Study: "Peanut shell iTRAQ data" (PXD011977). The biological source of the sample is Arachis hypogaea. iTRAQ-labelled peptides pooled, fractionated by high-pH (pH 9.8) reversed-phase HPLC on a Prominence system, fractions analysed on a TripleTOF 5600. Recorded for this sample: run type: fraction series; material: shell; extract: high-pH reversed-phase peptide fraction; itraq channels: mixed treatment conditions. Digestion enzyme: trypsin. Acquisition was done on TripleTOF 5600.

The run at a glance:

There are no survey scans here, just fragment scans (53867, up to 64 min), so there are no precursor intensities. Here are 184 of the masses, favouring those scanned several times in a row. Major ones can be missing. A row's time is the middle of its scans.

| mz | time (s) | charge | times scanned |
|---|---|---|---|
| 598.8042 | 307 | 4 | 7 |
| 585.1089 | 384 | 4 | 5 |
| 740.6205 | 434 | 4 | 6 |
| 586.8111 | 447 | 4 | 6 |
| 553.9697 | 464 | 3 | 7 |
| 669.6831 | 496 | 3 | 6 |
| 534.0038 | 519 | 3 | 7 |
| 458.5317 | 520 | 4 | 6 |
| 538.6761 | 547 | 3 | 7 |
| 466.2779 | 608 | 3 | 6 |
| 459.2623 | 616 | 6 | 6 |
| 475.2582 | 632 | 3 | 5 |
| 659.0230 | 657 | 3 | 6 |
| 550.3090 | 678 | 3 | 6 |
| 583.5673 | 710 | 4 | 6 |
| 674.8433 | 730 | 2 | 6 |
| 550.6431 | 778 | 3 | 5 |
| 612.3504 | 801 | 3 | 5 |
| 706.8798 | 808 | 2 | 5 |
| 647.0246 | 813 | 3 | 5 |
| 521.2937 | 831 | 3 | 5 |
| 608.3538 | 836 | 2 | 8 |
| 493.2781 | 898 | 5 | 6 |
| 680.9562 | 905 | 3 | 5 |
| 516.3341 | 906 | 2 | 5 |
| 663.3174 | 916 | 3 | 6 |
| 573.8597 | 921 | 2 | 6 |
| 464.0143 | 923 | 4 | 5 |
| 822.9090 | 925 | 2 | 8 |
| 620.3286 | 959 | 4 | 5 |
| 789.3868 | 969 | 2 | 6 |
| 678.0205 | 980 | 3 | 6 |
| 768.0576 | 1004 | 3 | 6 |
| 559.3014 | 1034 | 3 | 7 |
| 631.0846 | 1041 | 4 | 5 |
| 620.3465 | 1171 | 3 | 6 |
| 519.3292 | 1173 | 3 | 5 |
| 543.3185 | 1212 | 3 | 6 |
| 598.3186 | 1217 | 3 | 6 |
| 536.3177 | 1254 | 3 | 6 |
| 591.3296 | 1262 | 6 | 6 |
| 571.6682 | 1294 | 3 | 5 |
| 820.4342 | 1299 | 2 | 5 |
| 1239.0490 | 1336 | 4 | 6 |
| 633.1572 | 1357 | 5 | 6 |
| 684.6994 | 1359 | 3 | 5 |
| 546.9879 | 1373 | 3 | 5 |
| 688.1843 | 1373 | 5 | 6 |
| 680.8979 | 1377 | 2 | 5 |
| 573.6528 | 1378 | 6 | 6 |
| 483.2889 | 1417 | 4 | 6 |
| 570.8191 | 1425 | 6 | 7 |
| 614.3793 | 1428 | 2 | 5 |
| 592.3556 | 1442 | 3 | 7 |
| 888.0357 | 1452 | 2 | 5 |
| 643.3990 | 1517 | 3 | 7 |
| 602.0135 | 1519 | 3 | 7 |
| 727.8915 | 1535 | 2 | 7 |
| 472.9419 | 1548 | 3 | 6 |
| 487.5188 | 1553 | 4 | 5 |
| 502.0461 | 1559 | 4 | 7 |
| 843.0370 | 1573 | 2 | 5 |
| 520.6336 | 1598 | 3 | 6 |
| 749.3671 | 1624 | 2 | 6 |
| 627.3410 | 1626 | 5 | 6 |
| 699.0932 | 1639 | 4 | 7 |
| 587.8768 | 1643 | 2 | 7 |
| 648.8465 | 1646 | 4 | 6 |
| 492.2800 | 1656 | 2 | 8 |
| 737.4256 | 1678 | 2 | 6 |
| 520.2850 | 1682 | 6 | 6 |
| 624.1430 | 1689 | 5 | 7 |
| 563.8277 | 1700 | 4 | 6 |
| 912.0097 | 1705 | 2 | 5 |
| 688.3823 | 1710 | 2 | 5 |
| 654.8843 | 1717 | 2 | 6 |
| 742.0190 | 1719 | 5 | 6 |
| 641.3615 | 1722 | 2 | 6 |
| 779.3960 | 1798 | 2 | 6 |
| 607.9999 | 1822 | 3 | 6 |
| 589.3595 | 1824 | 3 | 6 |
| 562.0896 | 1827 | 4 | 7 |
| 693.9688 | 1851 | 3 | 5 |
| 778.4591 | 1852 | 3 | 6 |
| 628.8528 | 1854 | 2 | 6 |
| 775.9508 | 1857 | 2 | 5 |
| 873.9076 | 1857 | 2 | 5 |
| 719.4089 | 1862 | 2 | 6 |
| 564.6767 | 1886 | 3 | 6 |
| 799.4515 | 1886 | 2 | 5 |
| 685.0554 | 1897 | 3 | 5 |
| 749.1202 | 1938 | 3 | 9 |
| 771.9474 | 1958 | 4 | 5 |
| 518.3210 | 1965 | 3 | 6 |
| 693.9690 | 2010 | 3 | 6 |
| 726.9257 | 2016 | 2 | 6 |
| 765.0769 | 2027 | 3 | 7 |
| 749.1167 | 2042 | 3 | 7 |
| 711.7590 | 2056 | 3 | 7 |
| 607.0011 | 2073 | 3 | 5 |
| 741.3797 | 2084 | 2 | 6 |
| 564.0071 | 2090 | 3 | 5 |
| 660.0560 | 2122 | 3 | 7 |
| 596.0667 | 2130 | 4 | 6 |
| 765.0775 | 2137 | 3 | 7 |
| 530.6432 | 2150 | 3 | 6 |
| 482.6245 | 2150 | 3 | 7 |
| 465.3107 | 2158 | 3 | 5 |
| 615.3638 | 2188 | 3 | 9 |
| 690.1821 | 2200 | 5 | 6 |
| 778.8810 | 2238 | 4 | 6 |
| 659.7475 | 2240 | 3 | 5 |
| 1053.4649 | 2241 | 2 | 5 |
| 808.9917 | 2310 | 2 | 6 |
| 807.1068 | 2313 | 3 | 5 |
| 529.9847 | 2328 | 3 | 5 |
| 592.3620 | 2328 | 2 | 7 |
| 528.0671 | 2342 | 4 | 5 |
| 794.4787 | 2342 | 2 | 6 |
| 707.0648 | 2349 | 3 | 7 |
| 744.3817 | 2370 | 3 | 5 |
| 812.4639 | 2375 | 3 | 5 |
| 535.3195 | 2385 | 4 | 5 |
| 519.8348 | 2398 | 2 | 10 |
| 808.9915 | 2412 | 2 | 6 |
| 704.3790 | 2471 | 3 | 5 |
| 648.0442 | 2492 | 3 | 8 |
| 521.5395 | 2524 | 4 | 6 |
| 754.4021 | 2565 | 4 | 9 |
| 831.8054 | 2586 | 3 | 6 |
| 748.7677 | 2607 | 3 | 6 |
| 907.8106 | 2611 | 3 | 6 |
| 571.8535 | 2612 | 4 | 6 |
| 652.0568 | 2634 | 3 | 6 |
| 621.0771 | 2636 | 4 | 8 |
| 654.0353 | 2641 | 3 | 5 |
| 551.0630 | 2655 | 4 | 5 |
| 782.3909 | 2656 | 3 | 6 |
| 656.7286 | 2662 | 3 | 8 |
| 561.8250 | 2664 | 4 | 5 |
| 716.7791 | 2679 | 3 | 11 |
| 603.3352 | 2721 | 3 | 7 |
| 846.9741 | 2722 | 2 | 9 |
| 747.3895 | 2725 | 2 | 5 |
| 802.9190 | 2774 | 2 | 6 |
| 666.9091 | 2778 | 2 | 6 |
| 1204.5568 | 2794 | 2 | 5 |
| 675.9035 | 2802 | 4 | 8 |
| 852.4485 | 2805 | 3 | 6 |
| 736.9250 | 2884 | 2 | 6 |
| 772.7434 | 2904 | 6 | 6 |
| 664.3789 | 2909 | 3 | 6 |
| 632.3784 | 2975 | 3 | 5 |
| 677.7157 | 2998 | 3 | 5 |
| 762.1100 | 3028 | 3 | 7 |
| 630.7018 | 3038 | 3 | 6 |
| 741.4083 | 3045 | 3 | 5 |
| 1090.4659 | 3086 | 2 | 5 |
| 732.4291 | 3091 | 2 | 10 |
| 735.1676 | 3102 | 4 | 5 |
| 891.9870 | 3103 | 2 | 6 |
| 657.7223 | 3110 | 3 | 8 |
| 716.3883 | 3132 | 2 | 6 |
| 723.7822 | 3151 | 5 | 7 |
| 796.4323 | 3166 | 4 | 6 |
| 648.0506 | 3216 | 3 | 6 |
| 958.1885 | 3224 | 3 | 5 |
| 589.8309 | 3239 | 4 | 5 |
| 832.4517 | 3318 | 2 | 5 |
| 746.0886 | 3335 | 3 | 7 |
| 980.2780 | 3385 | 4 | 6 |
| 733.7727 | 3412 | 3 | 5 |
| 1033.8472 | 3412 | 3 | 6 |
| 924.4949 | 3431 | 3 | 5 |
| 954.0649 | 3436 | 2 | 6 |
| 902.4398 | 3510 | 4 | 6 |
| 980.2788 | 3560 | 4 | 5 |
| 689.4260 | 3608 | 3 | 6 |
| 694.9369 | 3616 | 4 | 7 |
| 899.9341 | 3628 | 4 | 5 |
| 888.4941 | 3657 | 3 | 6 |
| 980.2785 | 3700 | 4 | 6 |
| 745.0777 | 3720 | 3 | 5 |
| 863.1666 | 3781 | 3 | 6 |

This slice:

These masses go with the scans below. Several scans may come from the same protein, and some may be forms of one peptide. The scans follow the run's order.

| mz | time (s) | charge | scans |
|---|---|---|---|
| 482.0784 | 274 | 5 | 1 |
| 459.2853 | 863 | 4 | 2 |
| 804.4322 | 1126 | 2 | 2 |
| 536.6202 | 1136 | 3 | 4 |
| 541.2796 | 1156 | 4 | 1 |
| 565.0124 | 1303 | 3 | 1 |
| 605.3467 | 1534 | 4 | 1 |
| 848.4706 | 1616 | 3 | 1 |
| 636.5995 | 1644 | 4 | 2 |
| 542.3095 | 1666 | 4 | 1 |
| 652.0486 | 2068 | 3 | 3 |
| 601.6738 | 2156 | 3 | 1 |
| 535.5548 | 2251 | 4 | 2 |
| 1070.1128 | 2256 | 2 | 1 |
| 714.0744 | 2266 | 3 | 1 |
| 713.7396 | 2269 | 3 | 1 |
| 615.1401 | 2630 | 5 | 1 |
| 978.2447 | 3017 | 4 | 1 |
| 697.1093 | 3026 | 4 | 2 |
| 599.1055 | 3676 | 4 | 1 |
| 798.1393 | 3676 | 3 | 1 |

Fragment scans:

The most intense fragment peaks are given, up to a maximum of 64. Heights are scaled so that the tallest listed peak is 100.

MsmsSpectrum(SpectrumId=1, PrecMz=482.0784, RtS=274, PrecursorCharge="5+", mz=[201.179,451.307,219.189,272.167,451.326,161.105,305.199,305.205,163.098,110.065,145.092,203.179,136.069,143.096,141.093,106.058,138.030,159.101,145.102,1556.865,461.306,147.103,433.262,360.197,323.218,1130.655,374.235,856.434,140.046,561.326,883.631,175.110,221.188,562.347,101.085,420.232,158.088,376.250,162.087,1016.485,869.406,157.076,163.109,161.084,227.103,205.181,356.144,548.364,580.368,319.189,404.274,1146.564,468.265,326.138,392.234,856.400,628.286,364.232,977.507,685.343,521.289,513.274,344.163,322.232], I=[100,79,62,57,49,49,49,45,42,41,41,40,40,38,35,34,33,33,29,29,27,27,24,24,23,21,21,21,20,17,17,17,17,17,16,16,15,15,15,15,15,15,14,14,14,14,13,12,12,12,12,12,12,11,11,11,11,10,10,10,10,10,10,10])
Matches: no reliable match

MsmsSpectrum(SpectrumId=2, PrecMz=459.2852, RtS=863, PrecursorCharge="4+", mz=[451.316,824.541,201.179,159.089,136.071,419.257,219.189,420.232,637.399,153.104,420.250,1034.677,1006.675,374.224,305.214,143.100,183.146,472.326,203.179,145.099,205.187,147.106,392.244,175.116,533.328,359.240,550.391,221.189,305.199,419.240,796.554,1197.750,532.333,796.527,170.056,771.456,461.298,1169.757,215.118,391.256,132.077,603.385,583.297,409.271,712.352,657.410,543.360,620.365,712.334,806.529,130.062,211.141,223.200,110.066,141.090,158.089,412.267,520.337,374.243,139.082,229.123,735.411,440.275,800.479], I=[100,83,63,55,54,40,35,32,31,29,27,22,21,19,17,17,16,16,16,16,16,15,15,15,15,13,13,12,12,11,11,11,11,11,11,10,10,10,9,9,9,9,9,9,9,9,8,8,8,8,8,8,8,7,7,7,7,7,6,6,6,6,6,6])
Matches:
1. [+304.2054]-SK[+304.2054]PLYWK[+304.2054]: probable
Source protein: Cupin type-2 domain-containing protein (Ahy_B01g053506, A0A445ARW1)
Marked peaks:
451.316	y1
824.541	b2
637.399	y2
1034.677	b4
392.244	b1
796.554	a2
1197.750	b5
461.298	b3^2
620.365	y2-NH3
806.529	b2-H2O

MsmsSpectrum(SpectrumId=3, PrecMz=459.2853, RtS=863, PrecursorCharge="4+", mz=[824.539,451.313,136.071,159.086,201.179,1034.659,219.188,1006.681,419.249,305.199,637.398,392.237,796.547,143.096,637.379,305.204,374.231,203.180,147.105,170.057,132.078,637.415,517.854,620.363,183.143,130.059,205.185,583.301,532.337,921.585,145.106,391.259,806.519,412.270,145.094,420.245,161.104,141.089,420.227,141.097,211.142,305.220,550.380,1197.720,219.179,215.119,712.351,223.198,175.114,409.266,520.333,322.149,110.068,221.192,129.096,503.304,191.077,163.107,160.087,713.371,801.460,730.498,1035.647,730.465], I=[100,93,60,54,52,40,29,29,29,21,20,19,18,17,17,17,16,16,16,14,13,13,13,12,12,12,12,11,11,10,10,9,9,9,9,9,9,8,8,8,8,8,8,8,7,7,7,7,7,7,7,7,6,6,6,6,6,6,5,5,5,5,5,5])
Same precursor as scan 2 and at about the same time. Recurring here: that scan's b1, b2, b4, y1 and y2.
Matches:
1. [+304.2054]-SK[+304.2054]PLYWK[+304.2054]: probable
Source protein: Cupin type-2 domain-containing protein (Ahy_B01g053506, A0A445ARW1)
Marked peaks:
824.539	b2
451.313	y1
1034.659	b4
1006.681	a4
637.398	y2
392.237	b1
796.547	a2
517.854	b4^2
620.363	y2-NH3
921.585	b3
806.519	b2-H2O
1197.720	b5

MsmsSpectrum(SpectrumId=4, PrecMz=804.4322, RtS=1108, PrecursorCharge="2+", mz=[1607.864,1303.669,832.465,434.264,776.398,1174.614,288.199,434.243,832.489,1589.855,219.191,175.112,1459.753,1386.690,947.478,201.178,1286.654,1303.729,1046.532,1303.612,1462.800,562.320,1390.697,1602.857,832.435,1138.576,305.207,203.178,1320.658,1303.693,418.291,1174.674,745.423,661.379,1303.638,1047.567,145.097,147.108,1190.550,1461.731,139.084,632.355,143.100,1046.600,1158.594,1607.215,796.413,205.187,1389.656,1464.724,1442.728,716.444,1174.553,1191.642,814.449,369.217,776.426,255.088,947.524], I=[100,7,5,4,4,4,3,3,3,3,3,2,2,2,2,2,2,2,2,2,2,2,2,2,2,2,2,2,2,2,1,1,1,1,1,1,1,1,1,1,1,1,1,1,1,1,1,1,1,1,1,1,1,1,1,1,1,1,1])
Matches:
1. [+304.2054]-EQVDSLSQELR: confident
Source protein: Citrate synthase (Ahy_B08g090967, A0A444Y174)
Marked peaks:
832.465	y7
434.264	b1
776.398	b4
1174.614	y10
288.199	y2
947.478	y8
1046.532	y9
562.320	b2
1320.658	b9
745.423	y6
661.379	b3
1303.638	b9-NH3
814.449	y7-H2O

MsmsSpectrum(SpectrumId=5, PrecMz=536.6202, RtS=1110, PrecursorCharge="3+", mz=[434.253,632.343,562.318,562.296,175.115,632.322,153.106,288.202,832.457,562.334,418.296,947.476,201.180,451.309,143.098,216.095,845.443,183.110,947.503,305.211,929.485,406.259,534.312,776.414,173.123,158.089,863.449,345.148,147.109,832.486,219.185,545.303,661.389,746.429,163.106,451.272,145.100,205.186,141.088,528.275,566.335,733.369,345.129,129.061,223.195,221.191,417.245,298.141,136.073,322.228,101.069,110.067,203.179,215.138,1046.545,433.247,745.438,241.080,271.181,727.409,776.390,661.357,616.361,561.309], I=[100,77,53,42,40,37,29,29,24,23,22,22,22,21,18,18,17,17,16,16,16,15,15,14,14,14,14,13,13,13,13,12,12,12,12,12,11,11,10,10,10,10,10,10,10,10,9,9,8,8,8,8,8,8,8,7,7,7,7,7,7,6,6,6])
Same neutral mass as scan 4, at another charge and at about the same time. Recurring here: scan 4's b1, b2, b3, b4, y2, y7, y8 and y9.
Matches:
1. [+304.2054]-EQVDSLSQELR: confident
Source protein: Citrate synthase (Ahy_B08g090967, A0A444Y174)
Marked peaks:
434.253	b1
632.343	y5
562.318	b2
288.202	y2
832.457	y7
947.476	y8
845.443	b5-H2O
305.211	whole tag
929.485	y8-H2O
406.259	a1
534.312	a2
776.414	b4
863.449	b5
545.303	y4
661.389	b3
528.275	y4-NH3
417.245	y3
1046.545	y9
271.181	y2-NH3
727.409	y6-H2O

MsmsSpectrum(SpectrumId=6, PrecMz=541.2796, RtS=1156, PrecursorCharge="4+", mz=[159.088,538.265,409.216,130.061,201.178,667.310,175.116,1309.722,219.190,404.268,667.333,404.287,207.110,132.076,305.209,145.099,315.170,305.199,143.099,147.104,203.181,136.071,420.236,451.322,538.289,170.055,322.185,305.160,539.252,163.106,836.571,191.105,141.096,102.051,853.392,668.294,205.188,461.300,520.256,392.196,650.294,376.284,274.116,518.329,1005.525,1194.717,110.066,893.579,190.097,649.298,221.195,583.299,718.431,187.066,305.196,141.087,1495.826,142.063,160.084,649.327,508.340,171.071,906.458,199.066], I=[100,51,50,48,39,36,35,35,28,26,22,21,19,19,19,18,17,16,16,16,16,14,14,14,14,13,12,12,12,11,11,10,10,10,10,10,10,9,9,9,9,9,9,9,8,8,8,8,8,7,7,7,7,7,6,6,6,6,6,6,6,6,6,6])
Matches:
1. [+304.2054]-VK[+304.2054]GEGDDWEESFR: confident
Source protein: Probable glucan 1,3-alpha-glucosidase (Ahy_B08g089200, A0A444XX03)
Marked peaks:
538.265	y4
409.216	y3
667.310	y5
175.116	y1
1309.722	b7
404.287	b1
322.185	y2
305.160	y2-NH3
836.571	b2
853.392	y6
520.256	y4-H2O
392.196	y3-NH3
650.294	y5-NH3
376.284	a1
1194.717	b6
649.298	y5-H2O
1495.826	b8

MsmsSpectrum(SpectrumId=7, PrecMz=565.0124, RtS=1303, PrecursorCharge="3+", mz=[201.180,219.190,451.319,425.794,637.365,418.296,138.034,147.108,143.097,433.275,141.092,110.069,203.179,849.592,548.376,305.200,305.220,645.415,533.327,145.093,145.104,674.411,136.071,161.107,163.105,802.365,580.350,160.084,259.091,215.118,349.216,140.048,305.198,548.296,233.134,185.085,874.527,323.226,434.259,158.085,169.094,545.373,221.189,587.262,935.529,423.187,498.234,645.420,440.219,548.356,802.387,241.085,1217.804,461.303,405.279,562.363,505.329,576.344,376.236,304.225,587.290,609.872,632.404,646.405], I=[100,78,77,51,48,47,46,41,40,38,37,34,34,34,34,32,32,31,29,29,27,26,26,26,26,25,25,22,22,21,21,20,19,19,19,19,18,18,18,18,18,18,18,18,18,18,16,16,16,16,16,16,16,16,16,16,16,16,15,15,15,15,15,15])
Matches:
1. [+304.2054]-QFGIGGALPPK[+304.2054]: confident
Source protein: RING-type domain-containing protein (Ahy_A03g016481, A0A445E3E9)
Marked peaks:
451.319	y1
637.365	b3
433.275	b1
548.376	y2
580.350	b2
935.529	b7
645.420	y3
405.279	a1

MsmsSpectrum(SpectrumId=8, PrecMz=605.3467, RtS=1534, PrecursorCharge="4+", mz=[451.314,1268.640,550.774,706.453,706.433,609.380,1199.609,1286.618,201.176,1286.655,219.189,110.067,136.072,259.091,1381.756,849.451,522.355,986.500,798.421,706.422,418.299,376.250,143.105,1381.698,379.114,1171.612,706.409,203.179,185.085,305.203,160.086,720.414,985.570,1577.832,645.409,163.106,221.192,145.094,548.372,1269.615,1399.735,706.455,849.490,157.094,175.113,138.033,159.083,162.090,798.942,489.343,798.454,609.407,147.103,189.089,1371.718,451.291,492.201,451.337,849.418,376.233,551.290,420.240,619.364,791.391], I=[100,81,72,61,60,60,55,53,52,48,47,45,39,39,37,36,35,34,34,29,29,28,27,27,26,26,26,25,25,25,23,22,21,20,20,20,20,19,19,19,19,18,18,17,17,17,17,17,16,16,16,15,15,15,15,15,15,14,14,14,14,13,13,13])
Matches:
1. [+304.2054]-ALC[+57.0215]AEHNVSLLTVPSAK[+304.2054]: confident
Source protein: 40S ribosomal protein S12 (Ahy_B09g094638, A0A444XBV0)
Marked peaks:
451.314	y1
1268.640	b9-H2O
550.774	b7^2
706.433	y4
609.380	y3
1199.609	b8
1286.655	b9
849.451	b5
522.355	y2
986.500	b6
798.421	b12-H2O^2
376.250	b1
1381.698	b10-H2O
1171.612	a8
305.203	y3^2
720.414	b4
1269.615	b9-NH3
1399.735	b10
489.343	b2

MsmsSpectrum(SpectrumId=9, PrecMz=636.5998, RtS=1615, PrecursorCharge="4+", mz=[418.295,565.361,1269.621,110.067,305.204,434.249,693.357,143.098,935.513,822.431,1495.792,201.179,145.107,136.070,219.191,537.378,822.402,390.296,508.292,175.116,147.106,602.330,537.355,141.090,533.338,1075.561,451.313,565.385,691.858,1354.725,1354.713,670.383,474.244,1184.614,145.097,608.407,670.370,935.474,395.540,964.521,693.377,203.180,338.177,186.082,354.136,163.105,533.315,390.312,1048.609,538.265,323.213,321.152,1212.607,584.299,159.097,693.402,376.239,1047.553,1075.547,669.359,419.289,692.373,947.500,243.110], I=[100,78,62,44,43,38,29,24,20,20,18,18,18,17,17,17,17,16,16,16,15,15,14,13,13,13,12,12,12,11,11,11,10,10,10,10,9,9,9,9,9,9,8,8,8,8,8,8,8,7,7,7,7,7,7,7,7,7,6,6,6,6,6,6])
Matches:
1. [+304.2054]-EVHYNQHGLLLLEGQGIYR: confident
Source protein: Cupin type-2 domain-containing protein (Ahy_B01g053506, A0A445ARW1)
Marked peaks:
1269.621	b8
434.249	b1
935.513	y8
1495.792	b10
822.402	y7
508.292	y4
175.116	y1
691.858	b9^2
670.383	b3
474.244	b5^2
1184.614	a7
693.377	y6
338.177	y2
533.315	b2
321.152	y2-NH3
1212.607	b7
1047.553	a6
1075.547	b6
947.500	b5
243.110	internal-GQG

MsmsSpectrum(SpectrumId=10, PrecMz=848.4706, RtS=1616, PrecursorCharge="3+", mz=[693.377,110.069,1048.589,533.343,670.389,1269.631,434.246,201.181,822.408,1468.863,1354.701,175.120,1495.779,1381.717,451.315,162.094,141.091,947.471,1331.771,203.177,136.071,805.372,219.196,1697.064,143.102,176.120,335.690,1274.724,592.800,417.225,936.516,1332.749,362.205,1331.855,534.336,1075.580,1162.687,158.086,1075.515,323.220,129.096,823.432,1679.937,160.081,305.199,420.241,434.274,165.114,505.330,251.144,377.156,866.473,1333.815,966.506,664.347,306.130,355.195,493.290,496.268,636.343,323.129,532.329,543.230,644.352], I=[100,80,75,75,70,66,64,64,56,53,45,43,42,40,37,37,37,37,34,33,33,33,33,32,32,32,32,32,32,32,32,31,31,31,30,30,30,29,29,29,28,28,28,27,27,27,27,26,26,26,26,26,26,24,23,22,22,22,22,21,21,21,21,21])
The same neutral mass as scan 9, at another charge and at about the same time. The peaks in common include that scan's b3, b8, b10, y1, y6 and y7.
Matches:
1. [+304.2054]-EVHYNQHGLLLLEGQGIYR: confident
Source protein: Cupin type-2 domain-containing protein (Ahy_B01g053506, A0A445ARW1)
Marked peaks:
693.377	y6
110.069	immonium H
1048.589	y9
670.389	b3
1269.631	b8
434.246	y3-NH3
822.408	y7
175.120	y1
1495.779	b10
947.471	b5
1331.771	y12
805.372	y7-NH3
335.690	b3^2
1274.724	y11
417.225	b4^2
505.330	a2
636.343	y5
543.230	internal-HYNQ

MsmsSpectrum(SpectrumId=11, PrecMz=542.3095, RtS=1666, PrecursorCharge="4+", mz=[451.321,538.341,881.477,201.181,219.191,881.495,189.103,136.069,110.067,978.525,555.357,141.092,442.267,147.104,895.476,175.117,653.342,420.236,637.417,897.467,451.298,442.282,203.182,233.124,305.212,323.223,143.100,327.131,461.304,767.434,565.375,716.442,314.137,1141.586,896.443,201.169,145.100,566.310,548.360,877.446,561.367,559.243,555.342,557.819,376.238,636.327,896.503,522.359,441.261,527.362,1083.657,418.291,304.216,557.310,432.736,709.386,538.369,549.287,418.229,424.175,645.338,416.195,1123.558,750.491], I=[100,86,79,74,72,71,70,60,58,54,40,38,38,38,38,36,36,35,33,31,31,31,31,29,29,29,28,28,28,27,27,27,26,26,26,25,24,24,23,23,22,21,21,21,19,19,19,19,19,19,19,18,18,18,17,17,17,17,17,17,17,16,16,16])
Matches:
1. [+304.2054]-HLPNDPYFQLVSK[+304.2054]: confident
Source protein: Citrate synthase (Ahy_B08g090967, A0A444Y174)
Marked peaks:
451.321	y1
538.341	y2
881.477	b5
978.525	b6
555.357	b2
442.267	b1
637.417	y3
305.212	whole tag
1141.586	b7
636.327	b8-NH3^2
527.362	a2
432.736	b5-NH3^2
1123.558	b7-H2O
750.491	y4

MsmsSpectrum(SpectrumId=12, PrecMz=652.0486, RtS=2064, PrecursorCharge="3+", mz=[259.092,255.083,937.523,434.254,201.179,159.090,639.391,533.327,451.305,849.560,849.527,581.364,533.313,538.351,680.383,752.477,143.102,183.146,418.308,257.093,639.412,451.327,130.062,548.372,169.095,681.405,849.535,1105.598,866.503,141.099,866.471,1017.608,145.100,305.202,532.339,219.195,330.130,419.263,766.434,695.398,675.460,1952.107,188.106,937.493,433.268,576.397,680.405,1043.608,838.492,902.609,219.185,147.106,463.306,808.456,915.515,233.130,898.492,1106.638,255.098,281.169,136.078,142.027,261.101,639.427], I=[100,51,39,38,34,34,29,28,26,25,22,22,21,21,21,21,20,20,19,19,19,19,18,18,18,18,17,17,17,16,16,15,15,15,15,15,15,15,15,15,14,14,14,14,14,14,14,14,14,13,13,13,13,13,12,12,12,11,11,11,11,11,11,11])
Matches:
1. [+304.2054]-EVFWAPAPLTSK[+304.2054]: confident
Source protein: Uncharacterized protein (Ahy_A01g000346, A0A445EJY0)
Marked peaks:
937.523	b5
434.254	b1
159.090	immonium W
639.391	y3
533.327	b2
538.351	y2
680.383	b3
752.477	y4
451.327	y1
849.535	y5
1105.598	b7
866.471	b4
1017.608	y7

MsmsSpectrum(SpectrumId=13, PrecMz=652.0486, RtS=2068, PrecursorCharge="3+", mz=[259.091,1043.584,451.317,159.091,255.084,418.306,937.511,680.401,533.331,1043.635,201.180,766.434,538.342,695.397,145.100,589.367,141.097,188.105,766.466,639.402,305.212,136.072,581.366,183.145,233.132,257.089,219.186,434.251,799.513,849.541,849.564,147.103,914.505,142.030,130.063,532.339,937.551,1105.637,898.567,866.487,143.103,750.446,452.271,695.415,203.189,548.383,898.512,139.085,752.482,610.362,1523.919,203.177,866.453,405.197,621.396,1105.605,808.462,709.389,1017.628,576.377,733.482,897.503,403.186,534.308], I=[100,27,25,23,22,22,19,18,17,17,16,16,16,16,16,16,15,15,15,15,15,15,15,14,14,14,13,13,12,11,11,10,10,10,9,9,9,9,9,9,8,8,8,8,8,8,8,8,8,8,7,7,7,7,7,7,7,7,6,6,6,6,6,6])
Same precursor as scan 12 and at about the same time. Recurring here: scan 12's b5, b7, y1, y2, y3, y4, y5 and y7.
Matches:
1. [+304.2054]-EVFWAPAPLTSK[+304.2054]: confident
Source protein: Uncharacterized protein (Ahy_A01g000346, A0A445EJY0)
Marked peaks:
451.317	y1
159.091	immonium W
937.511	b5
680.401	b3
533.331	b2
538.342	y2
639.402	y3
305.212	whole tag
434.251	b1
849.541	y5
866.487	b4
452.271	y6-NH3^2
752.482	y4
405.197	internal-FWA
621.396	y3-H2O
1105.605	b7
1017.628	y7

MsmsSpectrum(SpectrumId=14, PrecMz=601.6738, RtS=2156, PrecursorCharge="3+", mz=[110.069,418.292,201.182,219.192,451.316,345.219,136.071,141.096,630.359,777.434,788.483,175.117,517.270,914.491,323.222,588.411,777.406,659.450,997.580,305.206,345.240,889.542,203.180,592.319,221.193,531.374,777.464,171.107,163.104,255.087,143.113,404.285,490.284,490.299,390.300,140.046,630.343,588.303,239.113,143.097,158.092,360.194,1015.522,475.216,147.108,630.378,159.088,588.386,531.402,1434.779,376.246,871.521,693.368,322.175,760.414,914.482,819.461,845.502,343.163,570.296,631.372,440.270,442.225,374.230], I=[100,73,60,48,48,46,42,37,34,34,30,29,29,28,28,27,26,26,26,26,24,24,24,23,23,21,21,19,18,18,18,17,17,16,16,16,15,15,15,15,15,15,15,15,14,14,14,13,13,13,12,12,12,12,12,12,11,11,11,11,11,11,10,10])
Matches:
1. [+304.2054]-ILGAETHFLGDGIR: confident
Source protein: Uncharacterized protein (Ahy_B06g079855, A0A444YGD3)
Marked peaks:
110.069	immonium H
418.292	b1
345.219	y3
630.359	y6
777.434	y7
788.483	b5
175.117	y1
517.270	y5
588.411	b3
659.450	b4
889.542	b6
531.374	b2
390.300	a1
158.092	y1-NH3
1015.522	y9
871.521	b6-H2O
693.368	y13^2
760.414	y7-NH3
914.482	y8
343.163	internal-LGDG

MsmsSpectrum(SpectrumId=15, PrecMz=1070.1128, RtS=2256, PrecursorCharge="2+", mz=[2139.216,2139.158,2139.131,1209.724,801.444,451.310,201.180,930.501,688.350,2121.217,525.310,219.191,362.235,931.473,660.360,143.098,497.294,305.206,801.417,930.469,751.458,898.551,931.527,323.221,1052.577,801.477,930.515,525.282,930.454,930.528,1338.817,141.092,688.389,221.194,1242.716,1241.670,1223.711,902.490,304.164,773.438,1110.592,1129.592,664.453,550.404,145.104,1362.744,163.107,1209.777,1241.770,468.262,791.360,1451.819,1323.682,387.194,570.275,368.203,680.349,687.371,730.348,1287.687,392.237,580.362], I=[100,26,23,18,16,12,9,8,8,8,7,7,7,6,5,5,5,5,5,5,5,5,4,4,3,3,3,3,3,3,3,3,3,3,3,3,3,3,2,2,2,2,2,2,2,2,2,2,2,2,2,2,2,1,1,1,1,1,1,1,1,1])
Matches:
1. [+304.2054]-GYYIEPTIFSNVK[+304.2054]: confident
Source protein: Aldehyde dehydrogenase 1 (Ahy_B05g074906, A0A444Z013)
Marked peaks:
1209.724	y8
801.444	b4
451.310	y1
930.501	b5
688.350	b3
362.235	b1
660.360	a3
497.294	a2
751.458	y4
1241.670	b8
902.490	a5
1110.592	b7-H2O
1451.819	y10

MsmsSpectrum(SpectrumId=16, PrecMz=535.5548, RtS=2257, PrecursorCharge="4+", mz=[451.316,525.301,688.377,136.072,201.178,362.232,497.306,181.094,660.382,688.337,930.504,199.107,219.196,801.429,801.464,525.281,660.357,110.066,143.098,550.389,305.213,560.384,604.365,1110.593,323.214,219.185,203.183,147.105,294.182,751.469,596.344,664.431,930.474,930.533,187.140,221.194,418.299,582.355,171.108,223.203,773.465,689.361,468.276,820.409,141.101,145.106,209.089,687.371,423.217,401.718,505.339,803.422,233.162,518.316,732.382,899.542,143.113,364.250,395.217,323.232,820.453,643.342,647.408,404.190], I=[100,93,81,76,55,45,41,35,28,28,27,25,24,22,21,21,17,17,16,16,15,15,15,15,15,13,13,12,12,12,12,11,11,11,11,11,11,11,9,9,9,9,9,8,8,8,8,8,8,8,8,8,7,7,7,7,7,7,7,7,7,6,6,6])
Same neutral mass as scan 15, in a different charge state and at about the same time. Recurring here: that scan's b1, b4, y1 and y4.
Matches:
1. [+304.2054]-GYYIEPTIFSNVK[+304.2054]: confident
Source protein: Aldehyde dehydrogenase 1 (Ahy_B05g074906, A0A444Z013)
Marked peaks:
451.316	y1
525.301	b2
362.232	b1
497.306	a2
801.429	b4
660.357	a3
550.389	y2
305.213	whole tag
1110.593	b7-H2O
751.469	y4
664.431	y3
930.474	b5
647.408	y3-NH3

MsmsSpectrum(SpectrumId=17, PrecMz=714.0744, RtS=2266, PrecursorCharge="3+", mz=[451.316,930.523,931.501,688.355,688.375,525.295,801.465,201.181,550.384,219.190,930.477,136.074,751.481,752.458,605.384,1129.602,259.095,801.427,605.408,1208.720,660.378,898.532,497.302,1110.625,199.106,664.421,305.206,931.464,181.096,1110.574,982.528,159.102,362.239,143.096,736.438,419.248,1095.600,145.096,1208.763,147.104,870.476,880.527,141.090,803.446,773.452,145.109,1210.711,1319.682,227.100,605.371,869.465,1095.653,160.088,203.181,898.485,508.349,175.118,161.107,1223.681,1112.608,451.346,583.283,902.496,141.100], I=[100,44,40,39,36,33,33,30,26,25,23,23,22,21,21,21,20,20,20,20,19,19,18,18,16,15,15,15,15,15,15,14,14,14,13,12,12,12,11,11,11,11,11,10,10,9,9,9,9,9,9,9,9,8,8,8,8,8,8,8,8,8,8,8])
Matches:
1. [+304.2054]-GYYIEPTIFSNVK[+304.2054] via the M+1 peak: probable
Source protein: Aldehyde dehydrogenase 1 (Ahy_B05g074906, A0A444Z013)
Marked peaks:
451.316	y1
688.355	b3
525.295	b2
550.384	y2
930.477	b5
136.074	immonium Y
660.378	a3
898.532	y5
497.302	a2
664.421	y3
1110.574	b7-H2O
362.239	b1
880.527	y5-H2O
605.371	y8^2
1095.653	y7-NH3
1223.681	b8-H2O

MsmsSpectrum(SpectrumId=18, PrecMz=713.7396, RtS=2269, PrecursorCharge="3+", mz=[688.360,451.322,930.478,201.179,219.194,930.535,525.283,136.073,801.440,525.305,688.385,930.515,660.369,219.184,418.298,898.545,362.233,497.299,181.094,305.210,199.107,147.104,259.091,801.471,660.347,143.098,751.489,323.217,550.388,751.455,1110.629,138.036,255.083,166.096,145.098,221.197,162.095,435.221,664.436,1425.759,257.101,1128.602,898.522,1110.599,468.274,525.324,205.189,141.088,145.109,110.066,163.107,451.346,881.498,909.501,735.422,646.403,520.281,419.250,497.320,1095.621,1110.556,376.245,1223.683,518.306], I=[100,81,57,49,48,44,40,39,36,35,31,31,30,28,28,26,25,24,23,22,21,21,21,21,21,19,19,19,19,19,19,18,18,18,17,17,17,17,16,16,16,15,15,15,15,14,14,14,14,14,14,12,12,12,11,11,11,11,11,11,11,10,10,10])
Same neutral mass as scan 16, at another charge and at about the same time. Shared peaks include that scan's b1, b2, b4, b5, y1, y2, y3 and y4.
Matches:
1. [+304.2054]-GYYIEPTIFSNVK[+304.2054]: confident
Source protein: Aldehyde dehydrogenase 1 (Ahy_B05g074906, A0A444Z013)
Marked peaks:
688.360	b3
451.322	y1
930.478	b5
136.073	immonium Y
801.440	b4
525.305	b2
660.369	a3
362.233	b1
497.299	a2
305.210	whole tag
550.388	y2
751.455	y4
664.436	y3
1128.602	b7
898.522	y5
881.498	y5-NH3
1095.621	y7-NH3
1110.556	b7-H2O
1223.683	b8-H2O

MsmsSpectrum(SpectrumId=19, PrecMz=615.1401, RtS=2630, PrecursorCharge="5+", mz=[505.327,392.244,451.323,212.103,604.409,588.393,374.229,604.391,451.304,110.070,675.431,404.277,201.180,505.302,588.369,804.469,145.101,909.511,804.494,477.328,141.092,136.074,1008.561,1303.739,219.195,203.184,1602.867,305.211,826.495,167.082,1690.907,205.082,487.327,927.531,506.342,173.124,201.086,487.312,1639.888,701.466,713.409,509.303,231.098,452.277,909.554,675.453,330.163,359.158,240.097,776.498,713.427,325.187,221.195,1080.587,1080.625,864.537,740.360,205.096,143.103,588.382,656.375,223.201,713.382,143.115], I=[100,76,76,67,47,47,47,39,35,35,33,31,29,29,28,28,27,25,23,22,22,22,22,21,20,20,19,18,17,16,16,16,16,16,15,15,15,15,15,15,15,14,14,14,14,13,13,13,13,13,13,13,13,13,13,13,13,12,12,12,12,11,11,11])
Matches:
1. [+304.2054]-SIVAEFGTPNISTEQLSEYIHK[+304.2054]: confident
Source protein: Citrate synthase (Ahy_B08g090967, A0A444Y174)
Marked peaks:
505.327	b2
392.244	b1
451.323	y1
604.391	b3
110.070	immonium H
675.431	b4
804.469	b5
477.328	a2
136.074	immonium Y
1008.561	b7
1303.739	y8-H2O
305.211	whole tag
487.312	b2-H2O
701.466	y3
330.163	internal-LSE
325.187	internal-PNI
1080.587	y6
864.537	y4
588.382	y2

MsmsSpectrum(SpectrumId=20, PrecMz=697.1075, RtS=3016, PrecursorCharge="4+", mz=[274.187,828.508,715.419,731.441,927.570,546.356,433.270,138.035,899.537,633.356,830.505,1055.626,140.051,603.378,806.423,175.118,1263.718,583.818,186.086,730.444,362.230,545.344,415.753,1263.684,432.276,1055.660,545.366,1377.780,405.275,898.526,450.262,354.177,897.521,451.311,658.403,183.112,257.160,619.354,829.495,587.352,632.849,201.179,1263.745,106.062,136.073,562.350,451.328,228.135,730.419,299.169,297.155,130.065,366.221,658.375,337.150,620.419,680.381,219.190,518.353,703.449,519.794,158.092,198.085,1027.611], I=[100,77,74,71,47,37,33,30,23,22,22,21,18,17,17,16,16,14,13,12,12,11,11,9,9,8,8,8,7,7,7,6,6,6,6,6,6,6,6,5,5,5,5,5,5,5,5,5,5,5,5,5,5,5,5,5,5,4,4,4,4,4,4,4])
Matches:
1. [+304.2054]-GSLEDPYNYLQSWTFNDK[+304.2054]: likely
Source protein: Leucine-rich repeat-containing N-terminal plant-type domain-containing protein (Ahy_A02g009930, A0A445EIJ6), if the peptide is right
Marked peaks:
806.423	b5
362.230	b1
451.311	y1
136.073	immonium Y
562.350	b3
680.381	y3

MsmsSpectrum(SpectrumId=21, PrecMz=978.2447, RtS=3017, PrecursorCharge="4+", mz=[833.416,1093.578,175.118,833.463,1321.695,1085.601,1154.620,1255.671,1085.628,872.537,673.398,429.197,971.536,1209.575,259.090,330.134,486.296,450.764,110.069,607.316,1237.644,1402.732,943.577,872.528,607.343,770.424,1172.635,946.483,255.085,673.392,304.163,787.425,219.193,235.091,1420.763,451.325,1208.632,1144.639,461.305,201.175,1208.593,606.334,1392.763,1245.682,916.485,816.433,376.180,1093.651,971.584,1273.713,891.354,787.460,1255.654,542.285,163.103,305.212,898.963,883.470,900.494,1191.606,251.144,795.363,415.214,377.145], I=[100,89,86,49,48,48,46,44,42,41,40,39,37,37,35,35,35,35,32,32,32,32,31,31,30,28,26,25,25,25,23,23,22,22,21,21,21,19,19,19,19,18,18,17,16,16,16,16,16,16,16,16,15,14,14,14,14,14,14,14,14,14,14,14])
Matches:
1. [+304.2054]-RPDNLANSTFFNDINAQDNHLDFLPEGFVER: confident
Source protein: Glycosyltransferase (Ahy_A04g017640, A0A445DBM1)
Marked peaks:
833.416	y7
1093.578	y9
175.118	y1
1321.695	y11
1085.601	b7
1154.620	b8-H2O
1255.671	b9-H2O
450.764	b5^2
110.069	immonium H
607.316	y5
1402.732	b10-H2O
770.424	b4-NH3
1172.635	b8
946.483	y8
673.392	b3
304.163	y2
787.425	b4
1420.763	b10
1144.639	a8
461.305	b1
1208.593	y10
1392.763	a10
305.212	whole tag
898.963	b13^2
377.145	internal-FND

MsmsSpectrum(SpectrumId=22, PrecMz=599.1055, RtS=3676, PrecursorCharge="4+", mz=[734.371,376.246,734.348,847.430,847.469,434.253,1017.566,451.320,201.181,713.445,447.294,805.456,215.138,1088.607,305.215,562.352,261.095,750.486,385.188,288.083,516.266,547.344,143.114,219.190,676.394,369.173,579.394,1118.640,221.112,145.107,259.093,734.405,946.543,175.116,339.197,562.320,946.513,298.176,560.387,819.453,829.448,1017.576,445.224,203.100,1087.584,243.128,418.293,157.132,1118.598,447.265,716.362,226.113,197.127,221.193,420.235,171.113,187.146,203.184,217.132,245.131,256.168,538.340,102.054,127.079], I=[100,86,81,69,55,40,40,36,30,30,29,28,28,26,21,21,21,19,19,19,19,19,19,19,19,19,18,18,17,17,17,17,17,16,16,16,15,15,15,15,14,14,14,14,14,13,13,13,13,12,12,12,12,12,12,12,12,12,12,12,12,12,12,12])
Matches:
1. [+304.2054]-ELEELEAVLAELGLQK[+304.2054] via the M+1 peak: possible
2. [+304.2054]-ELEELEAVLAELGLQ[+0.9840]K[+304.2054]: unlikely
Source protein: Uncharacterized protein (Ahy_A01g000346, A0A445EJY0), if the peptide is right
Marked peaks, taking the likeliest candidate:
434.253	b1
451.320	y1
305.215	whole tag
562.352	y2-NH3
547.344	b2
676.394	b3
1118.598	b7

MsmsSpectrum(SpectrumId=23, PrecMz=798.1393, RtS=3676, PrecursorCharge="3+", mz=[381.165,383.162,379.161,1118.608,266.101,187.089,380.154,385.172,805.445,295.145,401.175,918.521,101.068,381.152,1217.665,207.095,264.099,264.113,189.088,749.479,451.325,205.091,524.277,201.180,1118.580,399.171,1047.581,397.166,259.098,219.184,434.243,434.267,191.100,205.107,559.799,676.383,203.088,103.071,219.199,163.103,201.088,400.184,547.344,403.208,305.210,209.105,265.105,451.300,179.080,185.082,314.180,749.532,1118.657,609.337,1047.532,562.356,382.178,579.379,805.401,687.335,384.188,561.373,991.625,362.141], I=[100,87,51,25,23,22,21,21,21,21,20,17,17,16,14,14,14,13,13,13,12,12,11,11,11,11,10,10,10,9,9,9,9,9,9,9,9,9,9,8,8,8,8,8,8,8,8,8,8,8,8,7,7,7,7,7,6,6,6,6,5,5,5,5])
Matches:
1. [+304.2054]-ELEELEAVLAELGLQK[+304.2054]: probable
Source protein: Uncharacterized protein (Ahy_A01g000346, A0A445EJY0)
Marked peaks:
918.521	b5
1217.665	b8
749.479	y4
451.325	y1
1118.580	b7
676.383	b3
547.344	b2
1047.532	b6
562.356	y2-NH3
579.379	y2
561.373	y2-H2O
991.625	y6

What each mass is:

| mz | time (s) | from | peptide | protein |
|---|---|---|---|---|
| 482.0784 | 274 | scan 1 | unlabelled | - |
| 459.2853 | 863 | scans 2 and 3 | [+304.2054]-SK[+304.2054]PLYWK[+304.2054] | Cupin type-2 domain-containing protein (A0A445ARW1) |
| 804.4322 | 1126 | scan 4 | [+304.2054]-EQVDSLSQELR | Citrate synthase (A0A444Y174) |
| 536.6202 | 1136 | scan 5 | [+304.2054]-EQVDSLSQELR | Citrate synthase (A0A444Y174) |
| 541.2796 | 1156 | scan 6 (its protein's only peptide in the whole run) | [+304.2054]-VK[+304.2054]GEGDDWEESFR | Probable glucan 1,3-alpha-glucosidase (A0A444XX03) (rests on one peptide) |
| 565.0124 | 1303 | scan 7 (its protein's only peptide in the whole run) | [+304.2054]-QFGIGGALPPK[+304.2054] | RING-type domain-containing protein (A0A445E3E9) (rests on one peptide) |
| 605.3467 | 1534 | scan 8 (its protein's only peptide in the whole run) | [+304.2054]-ALC[+57.0215]AEHNVSLLTVPSAK[+304.2054] | 40S ribosomal protein S12 (A0A444XBV0) (rests on one peptide) |
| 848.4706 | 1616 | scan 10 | [+304.2054]-EVHYNQHGLLLLEGQGIYR | Cupin type-2 domain-containing protein (A0A445ARW1) |
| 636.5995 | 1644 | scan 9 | [+304.2054]-EVHYNQHGLLLLEGQGIYR | Cupin type-2 domain-containing protein (A0A445ARW1) |
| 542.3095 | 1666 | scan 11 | [+304.2054]-HLPNDPYFQLVSK[+304.2054] | Citrate synthase (A0A444Y174) |
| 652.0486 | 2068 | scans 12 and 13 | [+304.2054]-EVFWAPAPLTSK[+304.2054] | Uncharacterized protein (A0A445EJY0) |
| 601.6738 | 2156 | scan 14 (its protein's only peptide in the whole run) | [+304.2054]-ILGAETHFLGDGIR | Uncharacterized protein (A0A444YGD3) (rests on one peptide) |
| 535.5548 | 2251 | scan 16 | [+304.2054]-GYYIEPTIFSNVK[+304.2054] | Aldehyde dehydrogenase 1 (A0A444Z013) |
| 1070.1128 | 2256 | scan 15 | [+304.2054]-GYYIEPTIFSNVK[+304.2054] | Aldehyde dehydrogenase 1 (A0A444Z013) |
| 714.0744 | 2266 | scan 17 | [+304.2054]-GYYIEPTIFSNVK[+304.2054] via the M+1 peak | Aldehyde dehydrogenase 1 (A0A444Z013) |
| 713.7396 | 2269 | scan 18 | [+304.2054]-GYYIEPTIFSNVK[+304.2054] | Aldehyde dehydrogenase 1 (A0A444Z013) |
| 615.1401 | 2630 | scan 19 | [+304.2054]-SIVAEFGTPNISTEQLSEYIHK[+304.2054] | Citrate synthase (A0A444Y174) |
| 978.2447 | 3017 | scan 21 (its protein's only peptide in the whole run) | [+304.2054]-RPDNLANSTFFNDINAQDNHLDFLPEGFVER | Glycosyltransferase (A0A445DBM1) (rests on one peptide) |
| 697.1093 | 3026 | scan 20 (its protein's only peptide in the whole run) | [+304.2054]-GSLEDPYNYLQSWTFNDK[+304.2054] (uncertain) | Leucine-rich repeat-containing N-terminal plant-type domain-containing protein (A0A445EIJ6), if the peptide is right (rests on one peptide) |
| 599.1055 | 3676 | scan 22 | [+304.2054]-ELEELEAVLAELGLQK[+304.2054] via the M+1 peak (only a guess) | Uncharacterized protein (A0A445EJY0), if the peptide is right |
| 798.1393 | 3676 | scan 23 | [+304.2054]-ELEELEAVLAELGLQK[+304.2054] | Uncharacterized protein (A0A445EJY0) |

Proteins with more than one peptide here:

- Scans 2, 3, 9 and 10: 2 peptides of Cupin type-2 domain-containing protein (Ahy_B01g053506, A0A445ARW1). These scans cover residues 33-39 and 231-249 of its 294 residues.
- Scans 4, 5, 11 and 19: 3 peptides of Citrate synthase (Ahy_B08g090967, A0A444Y174). These scans cover residues 139-149, 320-341 and 374-386 of its 470 residues.
- Scans 12, 13 and 23: 2 peptides of Uncharacterized protein (Ahy_A01g000346, A0A445EJY0). These scans cover residues 63-74 and 124-139 of its 292 residues. Scan 22 may belong here too.